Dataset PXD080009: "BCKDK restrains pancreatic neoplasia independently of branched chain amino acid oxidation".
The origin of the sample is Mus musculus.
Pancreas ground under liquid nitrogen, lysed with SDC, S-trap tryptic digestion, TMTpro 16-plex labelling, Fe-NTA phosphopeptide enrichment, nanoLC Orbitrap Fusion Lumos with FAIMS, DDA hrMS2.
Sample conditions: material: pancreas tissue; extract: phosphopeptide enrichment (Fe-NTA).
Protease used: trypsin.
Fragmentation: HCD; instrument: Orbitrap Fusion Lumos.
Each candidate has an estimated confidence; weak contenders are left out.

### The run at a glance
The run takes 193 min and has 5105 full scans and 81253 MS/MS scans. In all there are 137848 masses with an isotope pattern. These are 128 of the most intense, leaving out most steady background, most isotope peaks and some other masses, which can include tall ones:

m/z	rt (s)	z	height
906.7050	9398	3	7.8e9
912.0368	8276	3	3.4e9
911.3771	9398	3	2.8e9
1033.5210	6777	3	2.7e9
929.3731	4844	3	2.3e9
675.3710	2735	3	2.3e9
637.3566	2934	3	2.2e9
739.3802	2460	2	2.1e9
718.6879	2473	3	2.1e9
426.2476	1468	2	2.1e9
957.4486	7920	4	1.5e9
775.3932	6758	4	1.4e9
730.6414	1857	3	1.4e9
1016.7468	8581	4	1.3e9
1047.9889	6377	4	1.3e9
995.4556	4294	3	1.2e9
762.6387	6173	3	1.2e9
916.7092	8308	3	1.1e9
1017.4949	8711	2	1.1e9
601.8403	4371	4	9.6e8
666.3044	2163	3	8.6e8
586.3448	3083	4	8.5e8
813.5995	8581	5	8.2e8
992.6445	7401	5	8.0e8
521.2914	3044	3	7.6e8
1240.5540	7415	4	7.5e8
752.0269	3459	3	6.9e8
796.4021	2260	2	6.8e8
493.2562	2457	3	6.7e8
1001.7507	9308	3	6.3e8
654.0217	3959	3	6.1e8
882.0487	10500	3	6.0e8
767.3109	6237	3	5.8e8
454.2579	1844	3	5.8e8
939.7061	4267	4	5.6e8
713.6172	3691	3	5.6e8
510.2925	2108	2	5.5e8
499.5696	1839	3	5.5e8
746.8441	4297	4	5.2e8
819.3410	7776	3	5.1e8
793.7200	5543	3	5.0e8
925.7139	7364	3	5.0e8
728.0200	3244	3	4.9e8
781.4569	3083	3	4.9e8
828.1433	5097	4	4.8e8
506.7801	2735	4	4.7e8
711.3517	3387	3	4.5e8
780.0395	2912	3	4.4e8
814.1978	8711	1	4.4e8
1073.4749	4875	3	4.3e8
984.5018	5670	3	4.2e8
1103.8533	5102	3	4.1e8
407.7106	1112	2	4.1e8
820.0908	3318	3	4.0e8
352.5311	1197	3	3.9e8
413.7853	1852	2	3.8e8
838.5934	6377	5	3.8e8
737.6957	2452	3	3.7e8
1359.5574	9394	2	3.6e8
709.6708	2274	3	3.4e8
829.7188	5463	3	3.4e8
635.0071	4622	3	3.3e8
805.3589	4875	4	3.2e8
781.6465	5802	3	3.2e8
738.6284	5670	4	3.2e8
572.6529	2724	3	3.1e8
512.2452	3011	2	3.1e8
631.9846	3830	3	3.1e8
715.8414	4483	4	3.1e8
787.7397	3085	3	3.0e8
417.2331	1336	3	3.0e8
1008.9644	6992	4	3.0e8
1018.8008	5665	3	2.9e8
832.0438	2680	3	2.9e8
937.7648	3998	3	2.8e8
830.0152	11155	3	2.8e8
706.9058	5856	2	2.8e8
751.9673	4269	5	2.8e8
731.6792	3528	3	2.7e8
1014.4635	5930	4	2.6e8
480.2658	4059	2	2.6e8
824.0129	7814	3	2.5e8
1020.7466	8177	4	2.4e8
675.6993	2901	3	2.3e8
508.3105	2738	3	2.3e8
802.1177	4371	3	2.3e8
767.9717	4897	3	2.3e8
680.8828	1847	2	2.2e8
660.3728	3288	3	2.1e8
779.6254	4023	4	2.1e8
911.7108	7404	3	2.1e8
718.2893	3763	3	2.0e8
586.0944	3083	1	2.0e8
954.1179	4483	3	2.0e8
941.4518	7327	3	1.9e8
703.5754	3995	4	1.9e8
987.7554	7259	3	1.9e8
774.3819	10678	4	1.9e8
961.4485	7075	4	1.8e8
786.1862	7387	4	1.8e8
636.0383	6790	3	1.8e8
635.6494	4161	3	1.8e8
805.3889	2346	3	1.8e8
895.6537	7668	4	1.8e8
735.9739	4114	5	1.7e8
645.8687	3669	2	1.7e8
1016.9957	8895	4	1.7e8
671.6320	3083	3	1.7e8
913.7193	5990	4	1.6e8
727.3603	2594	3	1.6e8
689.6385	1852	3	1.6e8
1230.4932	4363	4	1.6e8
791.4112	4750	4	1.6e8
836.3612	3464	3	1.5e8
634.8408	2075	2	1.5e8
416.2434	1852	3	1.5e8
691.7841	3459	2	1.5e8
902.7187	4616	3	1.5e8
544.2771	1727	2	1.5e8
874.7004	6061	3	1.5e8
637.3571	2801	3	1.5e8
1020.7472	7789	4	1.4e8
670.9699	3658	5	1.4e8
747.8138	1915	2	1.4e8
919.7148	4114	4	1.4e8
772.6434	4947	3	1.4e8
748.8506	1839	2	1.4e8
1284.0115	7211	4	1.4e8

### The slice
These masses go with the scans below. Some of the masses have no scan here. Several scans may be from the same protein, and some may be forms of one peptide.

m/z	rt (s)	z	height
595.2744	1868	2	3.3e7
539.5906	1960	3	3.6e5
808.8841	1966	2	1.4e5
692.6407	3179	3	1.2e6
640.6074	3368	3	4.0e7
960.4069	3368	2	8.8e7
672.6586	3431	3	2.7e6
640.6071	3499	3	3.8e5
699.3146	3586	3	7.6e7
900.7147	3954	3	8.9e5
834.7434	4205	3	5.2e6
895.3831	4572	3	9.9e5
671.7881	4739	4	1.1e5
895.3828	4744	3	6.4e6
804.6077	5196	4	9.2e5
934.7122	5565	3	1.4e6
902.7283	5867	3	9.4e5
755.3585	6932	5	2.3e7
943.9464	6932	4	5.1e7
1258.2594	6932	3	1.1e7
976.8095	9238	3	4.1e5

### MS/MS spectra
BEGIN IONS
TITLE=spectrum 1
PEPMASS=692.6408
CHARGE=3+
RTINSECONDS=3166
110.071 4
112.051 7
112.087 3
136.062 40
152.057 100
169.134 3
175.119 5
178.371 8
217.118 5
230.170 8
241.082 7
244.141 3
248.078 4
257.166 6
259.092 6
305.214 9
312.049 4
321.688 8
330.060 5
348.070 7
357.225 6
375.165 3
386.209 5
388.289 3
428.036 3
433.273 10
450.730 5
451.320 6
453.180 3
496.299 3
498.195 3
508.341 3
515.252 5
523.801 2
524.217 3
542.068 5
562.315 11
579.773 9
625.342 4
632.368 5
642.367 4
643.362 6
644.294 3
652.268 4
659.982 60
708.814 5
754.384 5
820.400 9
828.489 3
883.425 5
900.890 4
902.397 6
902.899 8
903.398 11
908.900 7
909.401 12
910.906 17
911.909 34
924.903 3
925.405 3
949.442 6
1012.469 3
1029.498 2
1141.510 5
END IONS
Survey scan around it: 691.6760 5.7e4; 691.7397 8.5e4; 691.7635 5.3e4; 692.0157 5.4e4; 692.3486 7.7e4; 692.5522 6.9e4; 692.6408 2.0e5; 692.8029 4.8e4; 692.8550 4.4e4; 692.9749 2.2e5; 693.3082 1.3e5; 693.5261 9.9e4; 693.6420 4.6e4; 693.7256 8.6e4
Proposed peptides:
* [+304.2071]-QEEEEEEEERLS[+79.9663]R [secure]
From: Chromogranin-A (Chga, P26339)
What each peak is: imm(R-NH3) 112.087; y1 175.119; y2-H3PO4 244.141; y4-H3PO4++ 257.166; tag ion 305.214; y5-H3PO4++ 321.688; y3-H3PO4 357.225; y6-H3PO4++ 386.209; b1 433.273; y7-H3PO4++ 450.730; y8-H3PO4++ 515.252; b2 562.315; y9-H3PO4++ 579.773; y5-H3PO4 642.367; y10-H3PO4++ 644.294; parent-H3PO4+++ 659.982; y11-H3PO4++ 708.814; b4 820.400; b5 949.442; y8-H3PO4 1029.498

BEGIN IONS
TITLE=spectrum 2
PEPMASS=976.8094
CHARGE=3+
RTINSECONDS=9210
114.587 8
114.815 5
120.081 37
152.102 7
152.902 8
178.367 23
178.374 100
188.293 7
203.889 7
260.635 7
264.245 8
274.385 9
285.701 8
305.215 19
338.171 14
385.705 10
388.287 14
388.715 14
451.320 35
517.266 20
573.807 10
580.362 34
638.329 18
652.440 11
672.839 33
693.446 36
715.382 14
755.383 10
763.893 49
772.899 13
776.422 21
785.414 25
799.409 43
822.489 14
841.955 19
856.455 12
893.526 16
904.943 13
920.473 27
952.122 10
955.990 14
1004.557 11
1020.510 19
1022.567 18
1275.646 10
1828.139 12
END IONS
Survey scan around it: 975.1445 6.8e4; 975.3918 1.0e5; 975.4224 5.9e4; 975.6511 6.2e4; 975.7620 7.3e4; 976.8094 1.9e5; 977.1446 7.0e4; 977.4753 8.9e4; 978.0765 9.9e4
Proposed peptides:
* [+304.2071]-RAEDQELES[+79.9663]LS[+79.9663]AIEAELEK[+304.2071] [secure]
From: Chromogranin-A (Chga, P26339)
What each peak is: tag ion 305.215; b4++ 388.715; y1 451.320; b6++ 517.266; b7++ 573.807; y2 580.362; b8++ 638.329; b9-H3PO4++ 672.839; y3 693.446; b4 776.422; y4 822.489; y5 893.526; b13-H3PO4++ 904.943; y6-H2O 1004.557; y6 1022.567; b8 1275.646

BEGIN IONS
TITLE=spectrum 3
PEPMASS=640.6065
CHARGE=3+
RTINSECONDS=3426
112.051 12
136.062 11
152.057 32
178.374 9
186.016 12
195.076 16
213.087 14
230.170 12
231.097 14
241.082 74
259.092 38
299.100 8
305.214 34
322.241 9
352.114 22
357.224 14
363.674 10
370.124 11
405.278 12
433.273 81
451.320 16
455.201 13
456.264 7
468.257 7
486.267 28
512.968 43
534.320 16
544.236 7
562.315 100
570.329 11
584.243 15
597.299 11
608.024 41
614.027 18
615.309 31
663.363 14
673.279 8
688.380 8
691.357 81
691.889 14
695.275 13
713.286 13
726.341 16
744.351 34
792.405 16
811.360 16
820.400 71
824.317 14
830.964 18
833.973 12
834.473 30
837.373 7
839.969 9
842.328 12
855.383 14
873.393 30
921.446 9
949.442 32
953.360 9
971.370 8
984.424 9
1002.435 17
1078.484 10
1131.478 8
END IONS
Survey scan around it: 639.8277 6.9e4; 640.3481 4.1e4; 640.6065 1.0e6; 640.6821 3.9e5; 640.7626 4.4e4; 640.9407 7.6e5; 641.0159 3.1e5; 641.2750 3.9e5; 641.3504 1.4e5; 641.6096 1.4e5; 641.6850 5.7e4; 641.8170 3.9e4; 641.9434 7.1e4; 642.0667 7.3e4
Against scan 1, the neutral mass is about 156.10 Da lighter. Recurring here: that scan's b1, b2, b4 and b5.
Proposed peptides:
* [+304.2071]-QEEEEEEEERLS[+79.9663] [secure]
From: Chromogranin-A (Chga, P26339)
What each peak is: y1 186.016; internal-EE-CO 231.097; internal-EE-H2O 241.082; internal-EE 259.092; y2 299.100; tag ion 305.214; y3-H3PO4 357.224; a1 405.278; b1 433.273; y3 455.201; y4-H3PO4 486.267; a2 534.320; internal-EEER 544.236; b2 562.315; y4 584.243; y5-H3PO4 615.309; a3 663.363; b3 691.357; y5-H2O 695.275; y5 713.286; y6-H3PO4 744.351; a4 792.405; b10++ 811.360; b4 820.400; y6-H2O 824.317; y6 842.328; y7-H3PO4 873.393; a5 921.446; b5 949.442; y7-H2O 953.360; y7 971.370; y8-H3PO4 1002.435; b6 1078.484; y9-H3PO4 1131.478

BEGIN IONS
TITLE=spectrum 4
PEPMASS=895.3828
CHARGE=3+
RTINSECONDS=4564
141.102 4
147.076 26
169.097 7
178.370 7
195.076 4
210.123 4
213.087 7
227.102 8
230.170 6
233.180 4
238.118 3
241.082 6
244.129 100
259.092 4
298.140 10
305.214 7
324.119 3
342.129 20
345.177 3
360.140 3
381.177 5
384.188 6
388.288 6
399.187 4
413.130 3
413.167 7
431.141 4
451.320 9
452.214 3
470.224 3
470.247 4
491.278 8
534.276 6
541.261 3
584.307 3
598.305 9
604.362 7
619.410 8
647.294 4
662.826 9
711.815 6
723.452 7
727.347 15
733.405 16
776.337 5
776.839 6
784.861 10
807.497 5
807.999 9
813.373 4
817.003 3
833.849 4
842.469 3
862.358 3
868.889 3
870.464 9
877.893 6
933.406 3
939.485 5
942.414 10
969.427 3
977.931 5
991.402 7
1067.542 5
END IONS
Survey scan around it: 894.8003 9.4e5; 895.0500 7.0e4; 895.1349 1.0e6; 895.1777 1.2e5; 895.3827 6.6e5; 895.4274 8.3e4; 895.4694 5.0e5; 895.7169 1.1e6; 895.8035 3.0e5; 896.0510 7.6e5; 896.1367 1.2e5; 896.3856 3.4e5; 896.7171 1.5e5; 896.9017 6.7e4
Proposed peptides:
* [+304.2071]-GELEHS[+79.9663]QQEEDGEEAMVGTPQ [secure]
From: Chromogranin-A (Chga, P26339)
What each peak is: y1 147.076; y2-NH3 227.102; internal-EE-H2O 241.082; y2 244.129; internal-EE 259.092; tag ion 305.214; y3 345.177; y4-H2O 384.188; internal-EEDG 431.141; b6-H3PO4++ 470.247; b2 491.278; b7-H3PO4++ 534.276; b8-H3PO4++ 598.305; b3 604.362; b8++ 647.294; b9-H3PO4++ 662.826; b9++ 711.815; b10-H3PO4++ 727.347; b4 733.405; b10++ 776.337; b10++ isotope 776.839; b11-H3PO4++ 784.861; b12-H3PO4++ 813.373; b11++ 833.849; a5 842.469; b12++ 862.358; b5 870.464; b13-H3PO4++ 877.893; b6-H3PO4 939.485; b14-H3PO4++ 942.414; b15-H3PO4++ 977.931; b14++ 991.402; b7-H3PO4 1067.542

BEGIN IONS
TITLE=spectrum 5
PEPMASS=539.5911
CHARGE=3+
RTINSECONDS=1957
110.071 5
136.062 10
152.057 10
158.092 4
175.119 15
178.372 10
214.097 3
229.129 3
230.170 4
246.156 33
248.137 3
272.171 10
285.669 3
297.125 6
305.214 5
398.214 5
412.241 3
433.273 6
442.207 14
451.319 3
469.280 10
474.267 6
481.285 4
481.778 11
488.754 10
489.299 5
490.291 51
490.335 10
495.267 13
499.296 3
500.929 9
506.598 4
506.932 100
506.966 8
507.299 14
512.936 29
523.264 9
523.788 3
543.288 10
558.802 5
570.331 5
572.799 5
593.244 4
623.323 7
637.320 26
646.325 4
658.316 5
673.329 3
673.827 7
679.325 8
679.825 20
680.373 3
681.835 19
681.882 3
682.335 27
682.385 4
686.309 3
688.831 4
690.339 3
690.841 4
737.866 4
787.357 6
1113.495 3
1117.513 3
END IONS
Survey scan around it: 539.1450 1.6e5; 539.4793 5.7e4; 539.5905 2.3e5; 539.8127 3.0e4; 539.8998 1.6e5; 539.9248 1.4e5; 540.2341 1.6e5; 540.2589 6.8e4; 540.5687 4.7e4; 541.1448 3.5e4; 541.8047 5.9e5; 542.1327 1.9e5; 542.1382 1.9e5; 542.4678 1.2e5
Proposed peptides:
* [+304.2071]-PSSREDS[+79.9663]VEAR [secure]
From: Chromogranin-A (Chga, P26339)
What each peak is: y1-NH3 158.092; y1 175.119; y2-NH3 229.129; y2 246.156; tag ion 305.214; y4 474.267; b6++ 488.754; b2 489.299; parent-H3PO4+++ 506.932; b7-H3PO4++ 523.264; y5-H3PO4 543.288; b8-H3PO4++ 572.799; b9-H3PO4++ 637.320; y6-H3PO4 658.316; b9++ 686.309; y7-H3PO4 787.357; y10-H3PO4 1117.513

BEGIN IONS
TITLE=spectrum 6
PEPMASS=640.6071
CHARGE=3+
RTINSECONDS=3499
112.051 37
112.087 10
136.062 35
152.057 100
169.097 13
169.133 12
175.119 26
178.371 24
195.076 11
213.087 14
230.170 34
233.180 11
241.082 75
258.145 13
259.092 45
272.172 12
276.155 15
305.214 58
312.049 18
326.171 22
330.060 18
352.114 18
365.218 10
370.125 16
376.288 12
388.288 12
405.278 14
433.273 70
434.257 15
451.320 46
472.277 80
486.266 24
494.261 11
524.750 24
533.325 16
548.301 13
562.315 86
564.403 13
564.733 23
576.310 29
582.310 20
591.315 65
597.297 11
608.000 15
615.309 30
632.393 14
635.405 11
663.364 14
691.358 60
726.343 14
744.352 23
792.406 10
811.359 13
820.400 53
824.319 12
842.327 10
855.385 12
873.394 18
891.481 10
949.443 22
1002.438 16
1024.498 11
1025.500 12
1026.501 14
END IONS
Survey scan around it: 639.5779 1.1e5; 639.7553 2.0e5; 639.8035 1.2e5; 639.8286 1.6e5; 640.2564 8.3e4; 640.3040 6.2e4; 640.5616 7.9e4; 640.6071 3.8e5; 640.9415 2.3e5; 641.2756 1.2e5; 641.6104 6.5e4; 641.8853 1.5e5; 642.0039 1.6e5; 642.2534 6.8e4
Same precursor as scan 3. Shared peaks include scan 3's b1, b2, b3, b4, b5, b10++ and y6.
Proposed peptides:
* [+304.2071]-QEEEEEEEERLS[+79.9663] [secure]
From: Chromogranin-A (Chga, P26339)
What each peak is: imm(R-NH3) 112.087; tag ion 305.214; a1 405.278; b1 433.273; y4-H3PO4 486.266; b2 562.315; y5-H3PO4 615.309; a3 663.364; b3 691.358; y6-H3PO4 744.352; a4 792.406; b10++ 811.359; b4 820.400; y6-H2O 824.319; y6 842.327; y7-H3PO4 873.394; b5 949.443; y8-H3PO4 1002.438

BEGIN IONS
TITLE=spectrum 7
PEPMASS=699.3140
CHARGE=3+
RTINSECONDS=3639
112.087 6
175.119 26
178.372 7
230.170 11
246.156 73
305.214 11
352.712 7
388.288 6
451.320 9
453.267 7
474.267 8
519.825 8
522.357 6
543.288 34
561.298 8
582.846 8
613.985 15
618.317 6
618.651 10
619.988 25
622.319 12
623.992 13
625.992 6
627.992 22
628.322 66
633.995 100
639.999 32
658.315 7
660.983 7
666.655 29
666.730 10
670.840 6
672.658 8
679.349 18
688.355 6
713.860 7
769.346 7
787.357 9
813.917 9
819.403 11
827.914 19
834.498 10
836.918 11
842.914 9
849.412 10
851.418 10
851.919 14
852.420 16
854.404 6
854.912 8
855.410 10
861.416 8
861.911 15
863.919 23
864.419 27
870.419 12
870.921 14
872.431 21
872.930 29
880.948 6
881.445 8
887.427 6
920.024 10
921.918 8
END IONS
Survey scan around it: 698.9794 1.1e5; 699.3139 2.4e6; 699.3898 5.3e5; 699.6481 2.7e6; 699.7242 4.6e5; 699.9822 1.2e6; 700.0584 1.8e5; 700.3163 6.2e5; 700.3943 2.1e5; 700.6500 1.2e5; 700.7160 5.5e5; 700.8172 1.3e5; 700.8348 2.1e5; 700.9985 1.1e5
Relative to scan 5, this peptide measures about 479.17 Da heavier. The peaks in common include scan 5's y1, y2 and y4.
Proposed peptides:
* [+304.2071]-GWRPS[+79.9663]SREDS[+79.9663]VEAR [uncertain]
* [+304.2071]-GWRPSS[+79.9663]REDS[+79.9663]VEAR [uncertain]
The doubt is over which residue is modified.
From: Chromogranin-A (Chga, P26339)
What each peak is, taking the likeliest candidate: imm(R-NH3) 112.087; y1 175.119; y2 246.156; tag ion 305.214; b3++ 352.712; y4 474.267; y5-H3PO4 543.288; y6-H3PO4 658.315; parent-H3PO4+++ 666.655; b9-H3PO4++ 679.349; y7-H3PO4 787.357

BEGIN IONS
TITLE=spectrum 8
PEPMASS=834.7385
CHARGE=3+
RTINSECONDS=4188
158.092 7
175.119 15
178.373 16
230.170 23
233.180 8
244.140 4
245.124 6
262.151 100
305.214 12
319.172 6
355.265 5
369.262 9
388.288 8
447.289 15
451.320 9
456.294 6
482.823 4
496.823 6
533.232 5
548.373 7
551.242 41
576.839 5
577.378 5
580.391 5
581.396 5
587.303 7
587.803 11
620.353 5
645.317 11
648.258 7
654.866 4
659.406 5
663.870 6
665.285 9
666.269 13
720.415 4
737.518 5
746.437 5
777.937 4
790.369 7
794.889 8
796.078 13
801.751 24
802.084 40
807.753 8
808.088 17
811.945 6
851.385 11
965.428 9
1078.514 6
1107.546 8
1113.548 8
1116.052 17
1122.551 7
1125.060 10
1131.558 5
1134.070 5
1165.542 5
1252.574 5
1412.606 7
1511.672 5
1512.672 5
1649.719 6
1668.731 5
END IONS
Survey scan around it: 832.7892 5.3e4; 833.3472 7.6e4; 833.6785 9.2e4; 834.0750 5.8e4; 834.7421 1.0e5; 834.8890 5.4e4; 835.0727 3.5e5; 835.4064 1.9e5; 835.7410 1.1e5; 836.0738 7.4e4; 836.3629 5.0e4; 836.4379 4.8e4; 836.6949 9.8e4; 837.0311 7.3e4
Proposed peptides:
* [+304.2071]-K[+304.2071]SS[+79.9663]VC[+57.0215]SSLNSVNSSDSR [favoured]
* [+304.2071]-K[+304.2071]S[+79.9663]SVC[+57.0215]SSLNSVNSSDSR [outside chance]
The doubt is over which residue is modified.
From: Protein MTSS 1 (Mtss1, Q8R1S4)
What each peak is, taking the likeliest candidate: y1-NH3 158.092; y1 175.119; y2-H2O 244.140; y2-NH3 245.124; y2 262.151; tag ion 305.214; b1++ 369.262; b3-H3PO4++ 447.289; b4-H3PO4++ 496.823; y5-H2O 533.232; y5 551.242; b5-H3PO4++ 576.839; b6-H3PO4++ 620.353; y6-NH3 648.258; b7-H3PO4++ 663.870; y6 665.285; b8-H3PO4++ 720.415; b1 737.518; parent-H3PO4+++ 802.084; y8 851.385; y9 965.428; y10 1078.514; y11 1165.542; y12 1252.574; y13 1412.606; y14 1511.672; y14 isotope 1512.672

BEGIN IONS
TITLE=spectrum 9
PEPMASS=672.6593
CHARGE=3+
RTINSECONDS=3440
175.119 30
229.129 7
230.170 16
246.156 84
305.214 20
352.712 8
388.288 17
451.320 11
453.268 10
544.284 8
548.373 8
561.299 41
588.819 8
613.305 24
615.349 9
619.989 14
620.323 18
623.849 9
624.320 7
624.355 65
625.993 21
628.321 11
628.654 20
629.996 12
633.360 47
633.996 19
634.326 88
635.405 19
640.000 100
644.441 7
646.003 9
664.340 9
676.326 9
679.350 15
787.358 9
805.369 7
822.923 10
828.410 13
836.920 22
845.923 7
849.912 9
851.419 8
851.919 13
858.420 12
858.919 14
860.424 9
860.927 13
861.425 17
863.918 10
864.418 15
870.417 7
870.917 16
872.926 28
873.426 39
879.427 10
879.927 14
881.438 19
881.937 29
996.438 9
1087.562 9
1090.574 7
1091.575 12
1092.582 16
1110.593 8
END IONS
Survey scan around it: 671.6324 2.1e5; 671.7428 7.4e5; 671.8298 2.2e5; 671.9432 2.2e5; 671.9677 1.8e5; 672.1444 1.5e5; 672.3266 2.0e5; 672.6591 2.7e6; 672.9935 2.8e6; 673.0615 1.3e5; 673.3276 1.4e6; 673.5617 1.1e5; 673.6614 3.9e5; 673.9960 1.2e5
Proposed peptides:
* [+304.2071]-GWRPS[+79.9663]SREDSVEAR [uncertain]
* [+304.2071]-GWRPSS[+79.9663]REDSVEAR [uncertain]
The doubt is over which residue is modified.
From: Chromogranin-A (Chga, P26339)
What each peak is, taking the likeliest candidate: y1 175.119; y2-NH3 229.129; y2 246.156; tag ion 305.214; b3++ 352.712; y5 561.299; parent-H3PO4+++ 640.000; y6 676.326; b9-H3PO4++ 679.350; y7-H2O 787.358; y7 805.369; b12-H3PO4++ 836.920

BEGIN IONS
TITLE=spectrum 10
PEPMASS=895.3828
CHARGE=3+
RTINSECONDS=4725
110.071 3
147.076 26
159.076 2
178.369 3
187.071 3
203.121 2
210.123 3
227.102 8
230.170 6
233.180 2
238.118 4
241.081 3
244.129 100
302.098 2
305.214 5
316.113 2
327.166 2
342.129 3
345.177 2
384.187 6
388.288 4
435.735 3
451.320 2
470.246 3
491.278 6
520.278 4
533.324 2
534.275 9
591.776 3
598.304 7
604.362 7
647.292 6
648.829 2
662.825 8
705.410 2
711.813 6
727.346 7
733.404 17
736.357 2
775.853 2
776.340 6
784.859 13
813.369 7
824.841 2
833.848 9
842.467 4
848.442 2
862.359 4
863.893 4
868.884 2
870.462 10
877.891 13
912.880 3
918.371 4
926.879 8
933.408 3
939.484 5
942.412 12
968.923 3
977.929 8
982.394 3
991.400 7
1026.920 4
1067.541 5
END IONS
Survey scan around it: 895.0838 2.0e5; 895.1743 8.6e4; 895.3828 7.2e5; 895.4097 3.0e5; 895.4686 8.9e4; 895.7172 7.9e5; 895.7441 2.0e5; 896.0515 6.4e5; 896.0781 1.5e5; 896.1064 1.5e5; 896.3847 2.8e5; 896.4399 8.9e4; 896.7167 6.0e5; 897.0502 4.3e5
Same precursor as scan 4, but 3 min later. The peaks in common include that scan's b9++, b10++, b11++, b12++, b14++, y1, y2 and y3.
Proposed peptides:
* [+304.2071]-GELEHS[+79.9663]QQEEDGEEAMVGTPQ [secure]
From: Chromogranin-A (Chga, P26339)
What each peak is: imm(H) 110.071; y1 147.076; internal-GT 159.076; internal-GE 187.071; y2-NH3 227.102; y2 244.129; internal-EDG 302.098; tag ion 305.214; internal-GEE 316.113; y3-H2O 327.166; y3 345.177; y4-H2O 384.187; b5++ 435.735; b6-H3PO4++ 470.246; b2 491.278; b7-H3PO4++ 534.275; b8-H3PO4++ 598.304; b3 604.362; b8++ 647.292; b9-H3PO4++ 662.825; a4 705.410; b9++ 711.813; b10-H3PO4++ 727.346; b4 733.404; b10++ 776.340; b11-H3PO4++ 784.859; b12-H3PO4++ 813.369; b11-H2O++ 824.841; b11++ 833.848; a5 842.467; b12++ 862.359; b5 870.462; b13-H3PO4++ 877.891; b13-NH3++ 918.371; b13++ 926.879; b6-H3PO4 939.484; b14-H3PO4++ 942.412; b15-H3PO4++ 977.929; b14-H2O++ 982.394; b14++ 991.400; b15++ 1026.920; b7-H3PO4 1067.541

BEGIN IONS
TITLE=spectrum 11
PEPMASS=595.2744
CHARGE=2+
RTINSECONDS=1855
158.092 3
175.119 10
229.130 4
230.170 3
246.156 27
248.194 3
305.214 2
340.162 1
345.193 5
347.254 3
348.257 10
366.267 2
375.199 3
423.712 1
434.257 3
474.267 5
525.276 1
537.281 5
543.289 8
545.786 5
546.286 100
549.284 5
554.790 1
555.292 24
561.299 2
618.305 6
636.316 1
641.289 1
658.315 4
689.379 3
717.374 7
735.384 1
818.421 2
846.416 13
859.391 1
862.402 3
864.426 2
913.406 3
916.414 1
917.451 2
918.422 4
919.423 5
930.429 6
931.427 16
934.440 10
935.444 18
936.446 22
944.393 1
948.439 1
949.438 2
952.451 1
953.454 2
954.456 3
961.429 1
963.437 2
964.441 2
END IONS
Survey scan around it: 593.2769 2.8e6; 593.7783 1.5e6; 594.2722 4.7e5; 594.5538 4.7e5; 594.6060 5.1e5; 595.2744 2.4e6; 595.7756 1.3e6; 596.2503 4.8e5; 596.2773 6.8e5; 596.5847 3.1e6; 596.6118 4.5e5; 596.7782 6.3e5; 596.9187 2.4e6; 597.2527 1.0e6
Compared with scan 5, this peptide measures about 427.22 Da lighter. Shared peaks include scan 5's y1, y2 and y4.
Proposed peptides:
* [+304.2071]-EDS[+79.9663]VEAR [secure]
From: Chromogranin-A (Chga, P26339)
What each peak is: y1-NH3 158.092; y1 175.119; y2-NH3 229.130; y2 246.156; tag ion 305.214; y3 375.199; b1 434.257; y4 474.267; y5-H3PO4 543.289; parent-H3PO4++ 546.286; b2 549.284; b3-H3PO4 618.305; y6-H3PO4 658.315; b4-H3PO4 717.374; b5-H3PO4 846.416; b6-H3PO4 917.451; b5 944.393

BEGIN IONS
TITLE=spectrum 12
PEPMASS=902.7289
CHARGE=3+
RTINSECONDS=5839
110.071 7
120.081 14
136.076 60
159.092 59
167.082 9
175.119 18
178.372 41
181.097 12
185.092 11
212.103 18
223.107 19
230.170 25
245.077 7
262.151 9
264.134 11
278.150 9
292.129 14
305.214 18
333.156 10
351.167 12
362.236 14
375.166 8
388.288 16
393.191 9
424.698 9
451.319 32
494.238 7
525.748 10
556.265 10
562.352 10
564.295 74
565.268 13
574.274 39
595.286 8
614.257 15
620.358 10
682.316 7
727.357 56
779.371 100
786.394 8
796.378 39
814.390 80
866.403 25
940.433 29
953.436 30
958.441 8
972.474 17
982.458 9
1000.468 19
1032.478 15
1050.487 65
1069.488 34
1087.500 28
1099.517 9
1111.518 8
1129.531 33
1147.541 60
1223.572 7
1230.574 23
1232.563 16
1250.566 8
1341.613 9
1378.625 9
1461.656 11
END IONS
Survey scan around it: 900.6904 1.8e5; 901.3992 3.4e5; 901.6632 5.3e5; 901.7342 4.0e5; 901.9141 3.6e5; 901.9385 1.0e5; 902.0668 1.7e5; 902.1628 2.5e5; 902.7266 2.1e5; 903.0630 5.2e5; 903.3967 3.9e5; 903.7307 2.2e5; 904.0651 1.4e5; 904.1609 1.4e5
Proposed peptides:
* [+304.2071]-GSDYSWSYQT[+79.9663]PPSSPSTTMSR [secure]
From: Protein MTSS 1 (Mtss1, Q8R1S4)
What each peak is: imm(Y) 136.076; imm(W) 159.092; internal-PS-H2O 167.082; y1 175.119; internal-PS 185.092; y2 262.151; internal-YQ-CO 264.134; internal-YQ 292.129; tag ion 305.214; b1 362.236; y3 393.191; y8-H2O++ 424.698; y4 494.238; y10++ 525.748; b3 564.295; y11-H2O++ 565.268; y11++ 574.274; y5 595.286; y6 682.316; b4 727.357; y7 779.371; a5 786.394; b5-H2O 796.378; b5 814.390; y8 866.403; y9 953.436; a6 972.474; b6-H2O 982.458; b6 1000.468; y10-H2O 1032.478; y10 1050.487; b7-H2O 1069.488; b7 1087.500; y11-H2O 1129.531; y11 1147.541; y12-H3PO4 1230.574; b8-H2O 1232.563; b8 1250.566; b9 1378.625; b10-H3PO4 1461.656

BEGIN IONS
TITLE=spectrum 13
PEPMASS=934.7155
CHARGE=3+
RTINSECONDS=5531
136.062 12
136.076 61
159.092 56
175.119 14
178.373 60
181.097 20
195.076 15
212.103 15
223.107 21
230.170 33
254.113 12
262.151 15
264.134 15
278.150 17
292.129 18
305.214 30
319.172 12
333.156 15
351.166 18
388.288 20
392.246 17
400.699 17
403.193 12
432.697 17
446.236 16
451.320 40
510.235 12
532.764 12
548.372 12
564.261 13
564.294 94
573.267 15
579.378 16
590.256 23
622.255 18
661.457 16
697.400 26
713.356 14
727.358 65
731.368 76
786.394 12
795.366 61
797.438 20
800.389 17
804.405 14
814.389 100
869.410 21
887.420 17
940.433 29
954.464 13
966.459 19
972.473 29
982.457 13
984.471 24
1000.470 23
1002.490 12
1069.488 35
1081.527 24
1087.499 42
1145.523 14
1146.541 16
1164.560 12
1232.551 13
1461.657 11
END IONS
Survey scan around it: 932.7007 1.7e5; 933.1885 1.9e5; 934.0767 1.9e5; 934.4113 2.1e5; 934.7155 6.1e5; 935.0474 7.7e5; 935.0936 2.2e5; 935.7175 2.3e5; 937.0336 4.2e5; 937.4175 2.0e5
Compared with scan 12, the neutral mass is about 95.96 Da heavier. Shared peaks include that scan's b3, b4, b5, b6, b7, y1 and y2. Shifted by that mass, divided by the ion's charge: scan 12's y11++ to 622.255.
Proposed peptides:
* [+304.2071]-GSDYSWSYQT[+79.9663]PPSS[+79.9663]PSTTM[+15.9949]SR [probable]
* [+304.2071]-GSDYSWSYQT[+79.9663]PPS[+79.9663]SPSTTM[+15.9949]SR [outside chance]
The doubt is over which residue is modified.
From: Protein MTSS 1 (Mtss1, Q8R1S4)
What each peak is, taking the likeliest candidate: imm(Y) 136.076; imm(W) 159.092; y1 175.119; y2 262.151; internal-YQ-CO 264.134; internal-YQ 292.129; tag ion 305.214; y8-H3PO4++ 432.697; y4-CH4SO 446.236; y4 510.235; b3 564.294; y11-H3PO4++ 573.267; y11-CH4SO++ 590.256; y11++ 622.255; b4 727.358; y7-CH4SO 731.368; a5 786.394; y7 795.366; b5 814.389; a6 972.473; b6-H2O 982.457; b6 1000.470; b7-H2O 1069.488; b7 1087.499; y11-H3PO4 1145.523; b8-H2O 1232.551; b10-H3PO4 1461.657

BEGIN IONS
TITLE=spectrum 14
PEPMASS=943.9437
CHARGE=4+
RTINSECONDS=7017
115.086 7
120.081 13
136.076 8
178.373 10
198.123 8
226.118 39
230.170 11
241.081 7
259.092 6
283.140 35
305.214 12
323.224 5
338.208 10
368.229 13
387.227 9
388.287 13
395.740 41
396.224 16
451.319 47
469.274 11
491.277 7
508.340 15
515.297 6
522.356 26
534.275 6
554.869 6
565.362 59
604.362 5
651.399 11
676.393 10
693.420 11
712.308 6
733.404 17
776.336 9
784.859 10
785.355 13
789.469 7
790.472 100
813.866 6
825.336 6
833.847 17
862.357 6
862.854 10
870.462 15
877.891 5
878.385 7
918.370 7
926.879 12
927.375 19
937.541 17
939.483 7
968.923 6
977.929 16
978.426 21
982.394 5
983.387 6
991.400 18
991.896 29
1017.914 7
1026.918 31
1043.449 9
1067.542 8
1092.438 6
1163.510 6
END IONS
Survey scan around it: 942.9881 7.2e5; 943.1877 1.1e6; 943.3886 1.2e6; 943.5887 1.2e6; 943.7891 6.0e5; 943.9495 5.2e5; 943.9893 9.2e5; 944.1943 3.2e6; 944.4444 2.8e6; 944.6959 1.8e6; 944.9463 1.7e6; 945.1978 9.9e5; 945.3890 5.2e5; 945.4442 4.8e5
Relative to scan 4, the neutral mass is about 1088.62 Da heavier. The peaks in common include scan 4's b2, b3, b4, b5, b10++, b11++, b12++ and b14++.
Proposed peptides:
* [+304.2071]-GELEHS[+79.9663]QQEEDGEEAMVGTPQGLFPQGGK[+304.2071] [secure]
From: Chromogranin-A (Chga, P26339)
What each peak is: imm(F) 120.081; internal-PQ-CO 198.123; internal-PQ 226.118; internal-EE-H2O 241.081; internal-EE 259.092; internal-PQG 283.140; tag ion 305.214; y5-NH3++ 387.227; y5++ 395.740; internal-PQGL 396.224; y1 451.319; y6++ 469.274; b2 491.277; y2 508.340; b7-H3PO4++ 534.275; y3 565.362; b3 604.362; y4-NH3 676.393; y4 693.420; b4 733.404; b10++ 776.336; b11-H3PO4++ 784.859; b11-H3PO4++ isotope 785.355; y5 790.472; b11-NH3++ 825.336; b11++ 833.847; b12++ 862.357; b12++ isotope 862.854; b5 870.462; b13-H3PO4++ 877.891; b13-NH3++ 918.370; b13++ 926.879; b13++ isotope 927.375; y6 937.541; b6-H3PO4 939.483; b15-H3PO4++ 977.929; b15-H3PO4++ isotope 978.426; b14-H2O++ 982.394; b14++ 991.400; b14++ isotope 991.896; b15-H2O++ 1017.914; b15++ 1026.918; b16-H3PO4++ 1043.449; b7-H3PO4 1067.542; b16++ 1092.438

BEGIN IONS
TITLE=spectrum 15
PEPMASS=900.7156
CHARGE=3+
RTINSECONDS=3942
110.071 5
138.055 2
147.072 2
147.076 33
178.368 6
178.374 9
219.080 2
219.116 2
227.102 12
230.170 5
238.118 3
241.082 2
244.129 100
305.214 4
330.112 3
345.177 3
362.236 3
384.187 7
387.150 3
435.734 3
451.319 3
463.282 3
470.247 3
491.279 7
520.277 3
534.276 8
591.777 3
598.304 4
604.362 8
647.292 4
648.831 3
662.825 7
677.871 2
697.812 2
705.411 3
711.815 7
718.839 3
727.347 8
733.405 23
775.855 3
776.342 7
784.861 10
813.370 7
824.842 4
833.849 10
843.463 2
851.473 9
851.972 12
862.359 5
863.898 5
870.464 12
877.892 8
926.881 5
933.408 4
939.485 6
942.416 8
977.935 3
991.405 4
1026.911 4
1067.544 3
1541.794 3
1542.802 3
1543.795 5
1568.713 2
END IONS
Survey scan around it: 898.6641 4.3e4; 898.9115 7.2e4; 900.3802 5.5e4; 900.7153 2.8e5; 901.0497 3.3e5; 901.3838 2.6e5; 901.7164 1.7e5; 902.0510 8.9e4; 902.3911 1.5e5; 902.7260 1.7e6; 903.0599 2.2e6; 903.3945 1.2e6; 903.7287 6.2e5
Compared with scan 4, the neutral mass is about 16.00 Da heavier. Recurring here: scan 4's b9++, b10++, b11++, b12++, b14++, y1, y2 and y3.
Proposed peptides:
* [+304.2071]-GELEHS[+79.9663]QQEEDGEEAM[+15.9949]VGTPQ [secure]
From: Chromogranin-A (Chga, P26339)
What each peak is: imm(H) 110.071; y1 147.076; internal-AM[+15.9949] 219.080; y2-NH3 227.102; y2 244.129; tag ion 305.214; y3 345.177; b1 362.236; y4-H2O 384.187; internal-QEE 387.150; b5++ 435.734; a2 463.282; b6-H3PO4++ 470.247; b2 491.279; b7-H3PO4++ 534.276; b8-H3PO4++ 598.304; b3 604.362; b8++ 647.292; b9-H3PO4++ 662.825; a4 705.411; b9++ 711.815; b10-H3PO4++ 727.347; b4 733.405; b10++ 776.342; b11-H3PO4++ 784.861; b12-H3PO4++ 813.370; b11-H2O++ 824.842; b11++ 833.849; b12++ 862.359; b5 870.464; b13-H3PO4++ 877.892; b13++ 926.881; b6-H3PO4 939.485; b14-H3PO4++ 942.416; b15-H3PO4++ 977.935; b14++ 991.405; b7-H3PO4 1067.544; b11-H3PO4 1568.713

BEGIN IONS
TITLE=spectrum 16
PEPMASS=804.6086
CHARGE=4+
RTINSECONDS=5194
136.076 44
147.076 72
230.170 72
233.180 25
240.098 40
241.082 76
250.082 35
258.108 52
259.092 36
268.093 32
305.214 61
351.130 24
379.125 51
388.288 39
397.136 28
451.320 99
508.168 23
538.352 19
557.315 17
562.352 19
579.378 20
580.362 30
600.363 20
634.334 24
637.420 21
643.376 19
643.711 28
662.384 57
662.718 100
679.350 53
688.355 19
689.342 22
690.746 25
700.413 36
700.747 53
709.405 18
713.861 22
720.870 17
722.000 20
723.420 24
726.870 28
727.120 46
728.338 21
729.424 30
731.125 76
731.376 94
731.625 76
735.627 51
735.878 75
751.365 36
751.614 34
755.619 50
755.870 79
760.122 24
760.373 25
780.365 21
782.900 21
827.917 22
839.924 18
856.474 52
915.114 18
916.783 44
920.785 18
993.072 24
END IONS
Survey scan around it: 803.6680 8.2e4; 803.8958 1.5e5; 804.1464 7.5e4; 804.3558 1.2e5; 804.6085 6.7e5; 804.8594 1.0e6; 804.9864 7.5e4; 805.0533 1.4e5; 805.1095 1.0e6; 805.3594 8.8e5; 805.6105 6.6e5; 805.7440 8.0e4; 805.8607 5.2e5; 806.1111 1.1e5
Proposed peptides:
* [+304.2071]-GWRPS[+79.9663]SREDS[+79.9663]VEARS[+79.9663]DFEEK[+304.2071] [uncertain]
* [+304.2071]-GWRPSS[+79.9663]REDS[+79.9663]VEARS[+79.9663]DFEEK[+304.2071] [outside chance]
The doubt is over which residue is modified.
From: Chromogranin-A (Chga, P26339), if the peptide is right
What each peak is, taking the likeliest candidate: tag ion 305.214; y1 451.320; b7-H3PO4++ 557.315; y2-H2O 562.352; y2 580.362; y8-H3PO4++ 634.334; b9-H3PO4++ 679.350; y3 709.405; b9++ 728.338; y4 856.474

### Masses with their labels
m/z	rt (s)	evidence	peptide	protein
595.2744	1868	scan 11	[+304.2071]-EDS[+79.9663]VEAR	Chga
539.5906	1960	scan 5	[+304.2071]-PSSREDS[+79.9663]VEAR	Chga
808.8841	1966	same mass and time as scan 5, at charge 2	[+304.2071]-PSSREDS[+79.9663]VEAR	Chga
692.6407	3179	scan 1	[+304.2071]-QEEEEEEEERLS[+79.9663]R	Chga
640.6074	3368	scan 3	[+304.2071]-QEEEEEEEERLS[+79.9663]	Chga
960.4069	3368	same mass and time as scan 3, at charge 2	[+304.2071]-QEEEEEEEERLS[+79.9663]	Chga
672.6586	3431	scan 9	[+304.2071]-GWRPS[+79.9663]SREDSVEAR (site uncertain)	Chga
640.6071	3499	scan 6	[+304.2071]-QEEEEEEEERLS[+79.9663]	Chga
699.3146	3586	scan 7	[+304.2071]-GWRPS[+79.9663]SREDS[+79.9663]VEAR (site uncertain)	Chga
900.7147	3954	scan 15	[+304.2071]-GELEHS[+79.9663]QQEEDGEEAM[+15.9949]VGTPQ	Chga
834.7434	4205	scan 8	[+304.2071]-K[+304.2071]SS[+79.9663]VC[+57.0215]SSLNSVNSSDSR (site uncertain)	Mtss1
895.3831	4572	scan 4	[+304.2071]-GELEHS[+79.9663]QQEEDGEEAMVGTPQ	Chga
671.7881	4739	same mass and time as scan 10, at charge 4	[+304.2071]-GELEHS[+79.9663]QQEEDGEEAMVGTPQ	Chga
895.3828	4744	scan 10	[+304.2071]-GELEHS[+79.9663]QQEEDGEEAMVGTPQ	Chga
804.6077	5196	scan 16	[+304.2071]-GWRPS[+79.9663]SREDS[+79.9663]VEARS[+79.9663]DFEEK[+304.2071] (only a guess)	Chga, if the peptide is right
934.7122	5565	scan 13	[+304.2071]-GSDYSWSYQT[+79.9663]PPSS[+79.9663]PSTTM[+15.9949]SR (site uncertain)	Mtss1
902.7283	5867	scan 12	[+304.2071]-GSDYSWSYQT[+79.9663]PPSSPSTTMSR	Mtss1
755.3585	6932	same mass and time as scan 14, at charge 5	[+304.2071]-GELEHS[+79.9663]QQEEDGEEAMVGTPQGLFPQGGK[+304.2071]	Chga
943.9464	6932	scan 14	[+304.2071]-GELEHS[+79.9663]QQEEDGEEAMVGTPQGLFPQGGK[+304.2071]	Chga
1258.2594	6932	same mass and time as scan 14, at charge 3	[+304.2071]-GELEHS[+79.9663]QQEEDGEEAMVGTPQGLFPQGGK[+304.2071]	Chga
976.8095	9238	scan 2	[+304.2071]-RAEDQELES[+79.9663]LS[+79.9663]AIEAELEK[+304.2071]	Chga

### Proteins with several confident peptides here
- Scans 1, 2, 3, 4, 5, 6, 7, 9, 10, 11, 14 and 15: 8 peptides of Chromogranin-A (Chga, P26339). These scans cover residues 303-331, 339-351, 405-418 and 434-452 of its 463 residues. Scan 16 may belong here too.
- Scans 8, 12 and 13: 2 peptides of Protein MTSS 1 (Mtss1, Q8R1S4). These scans cover residues 253-290 of its 759 residues.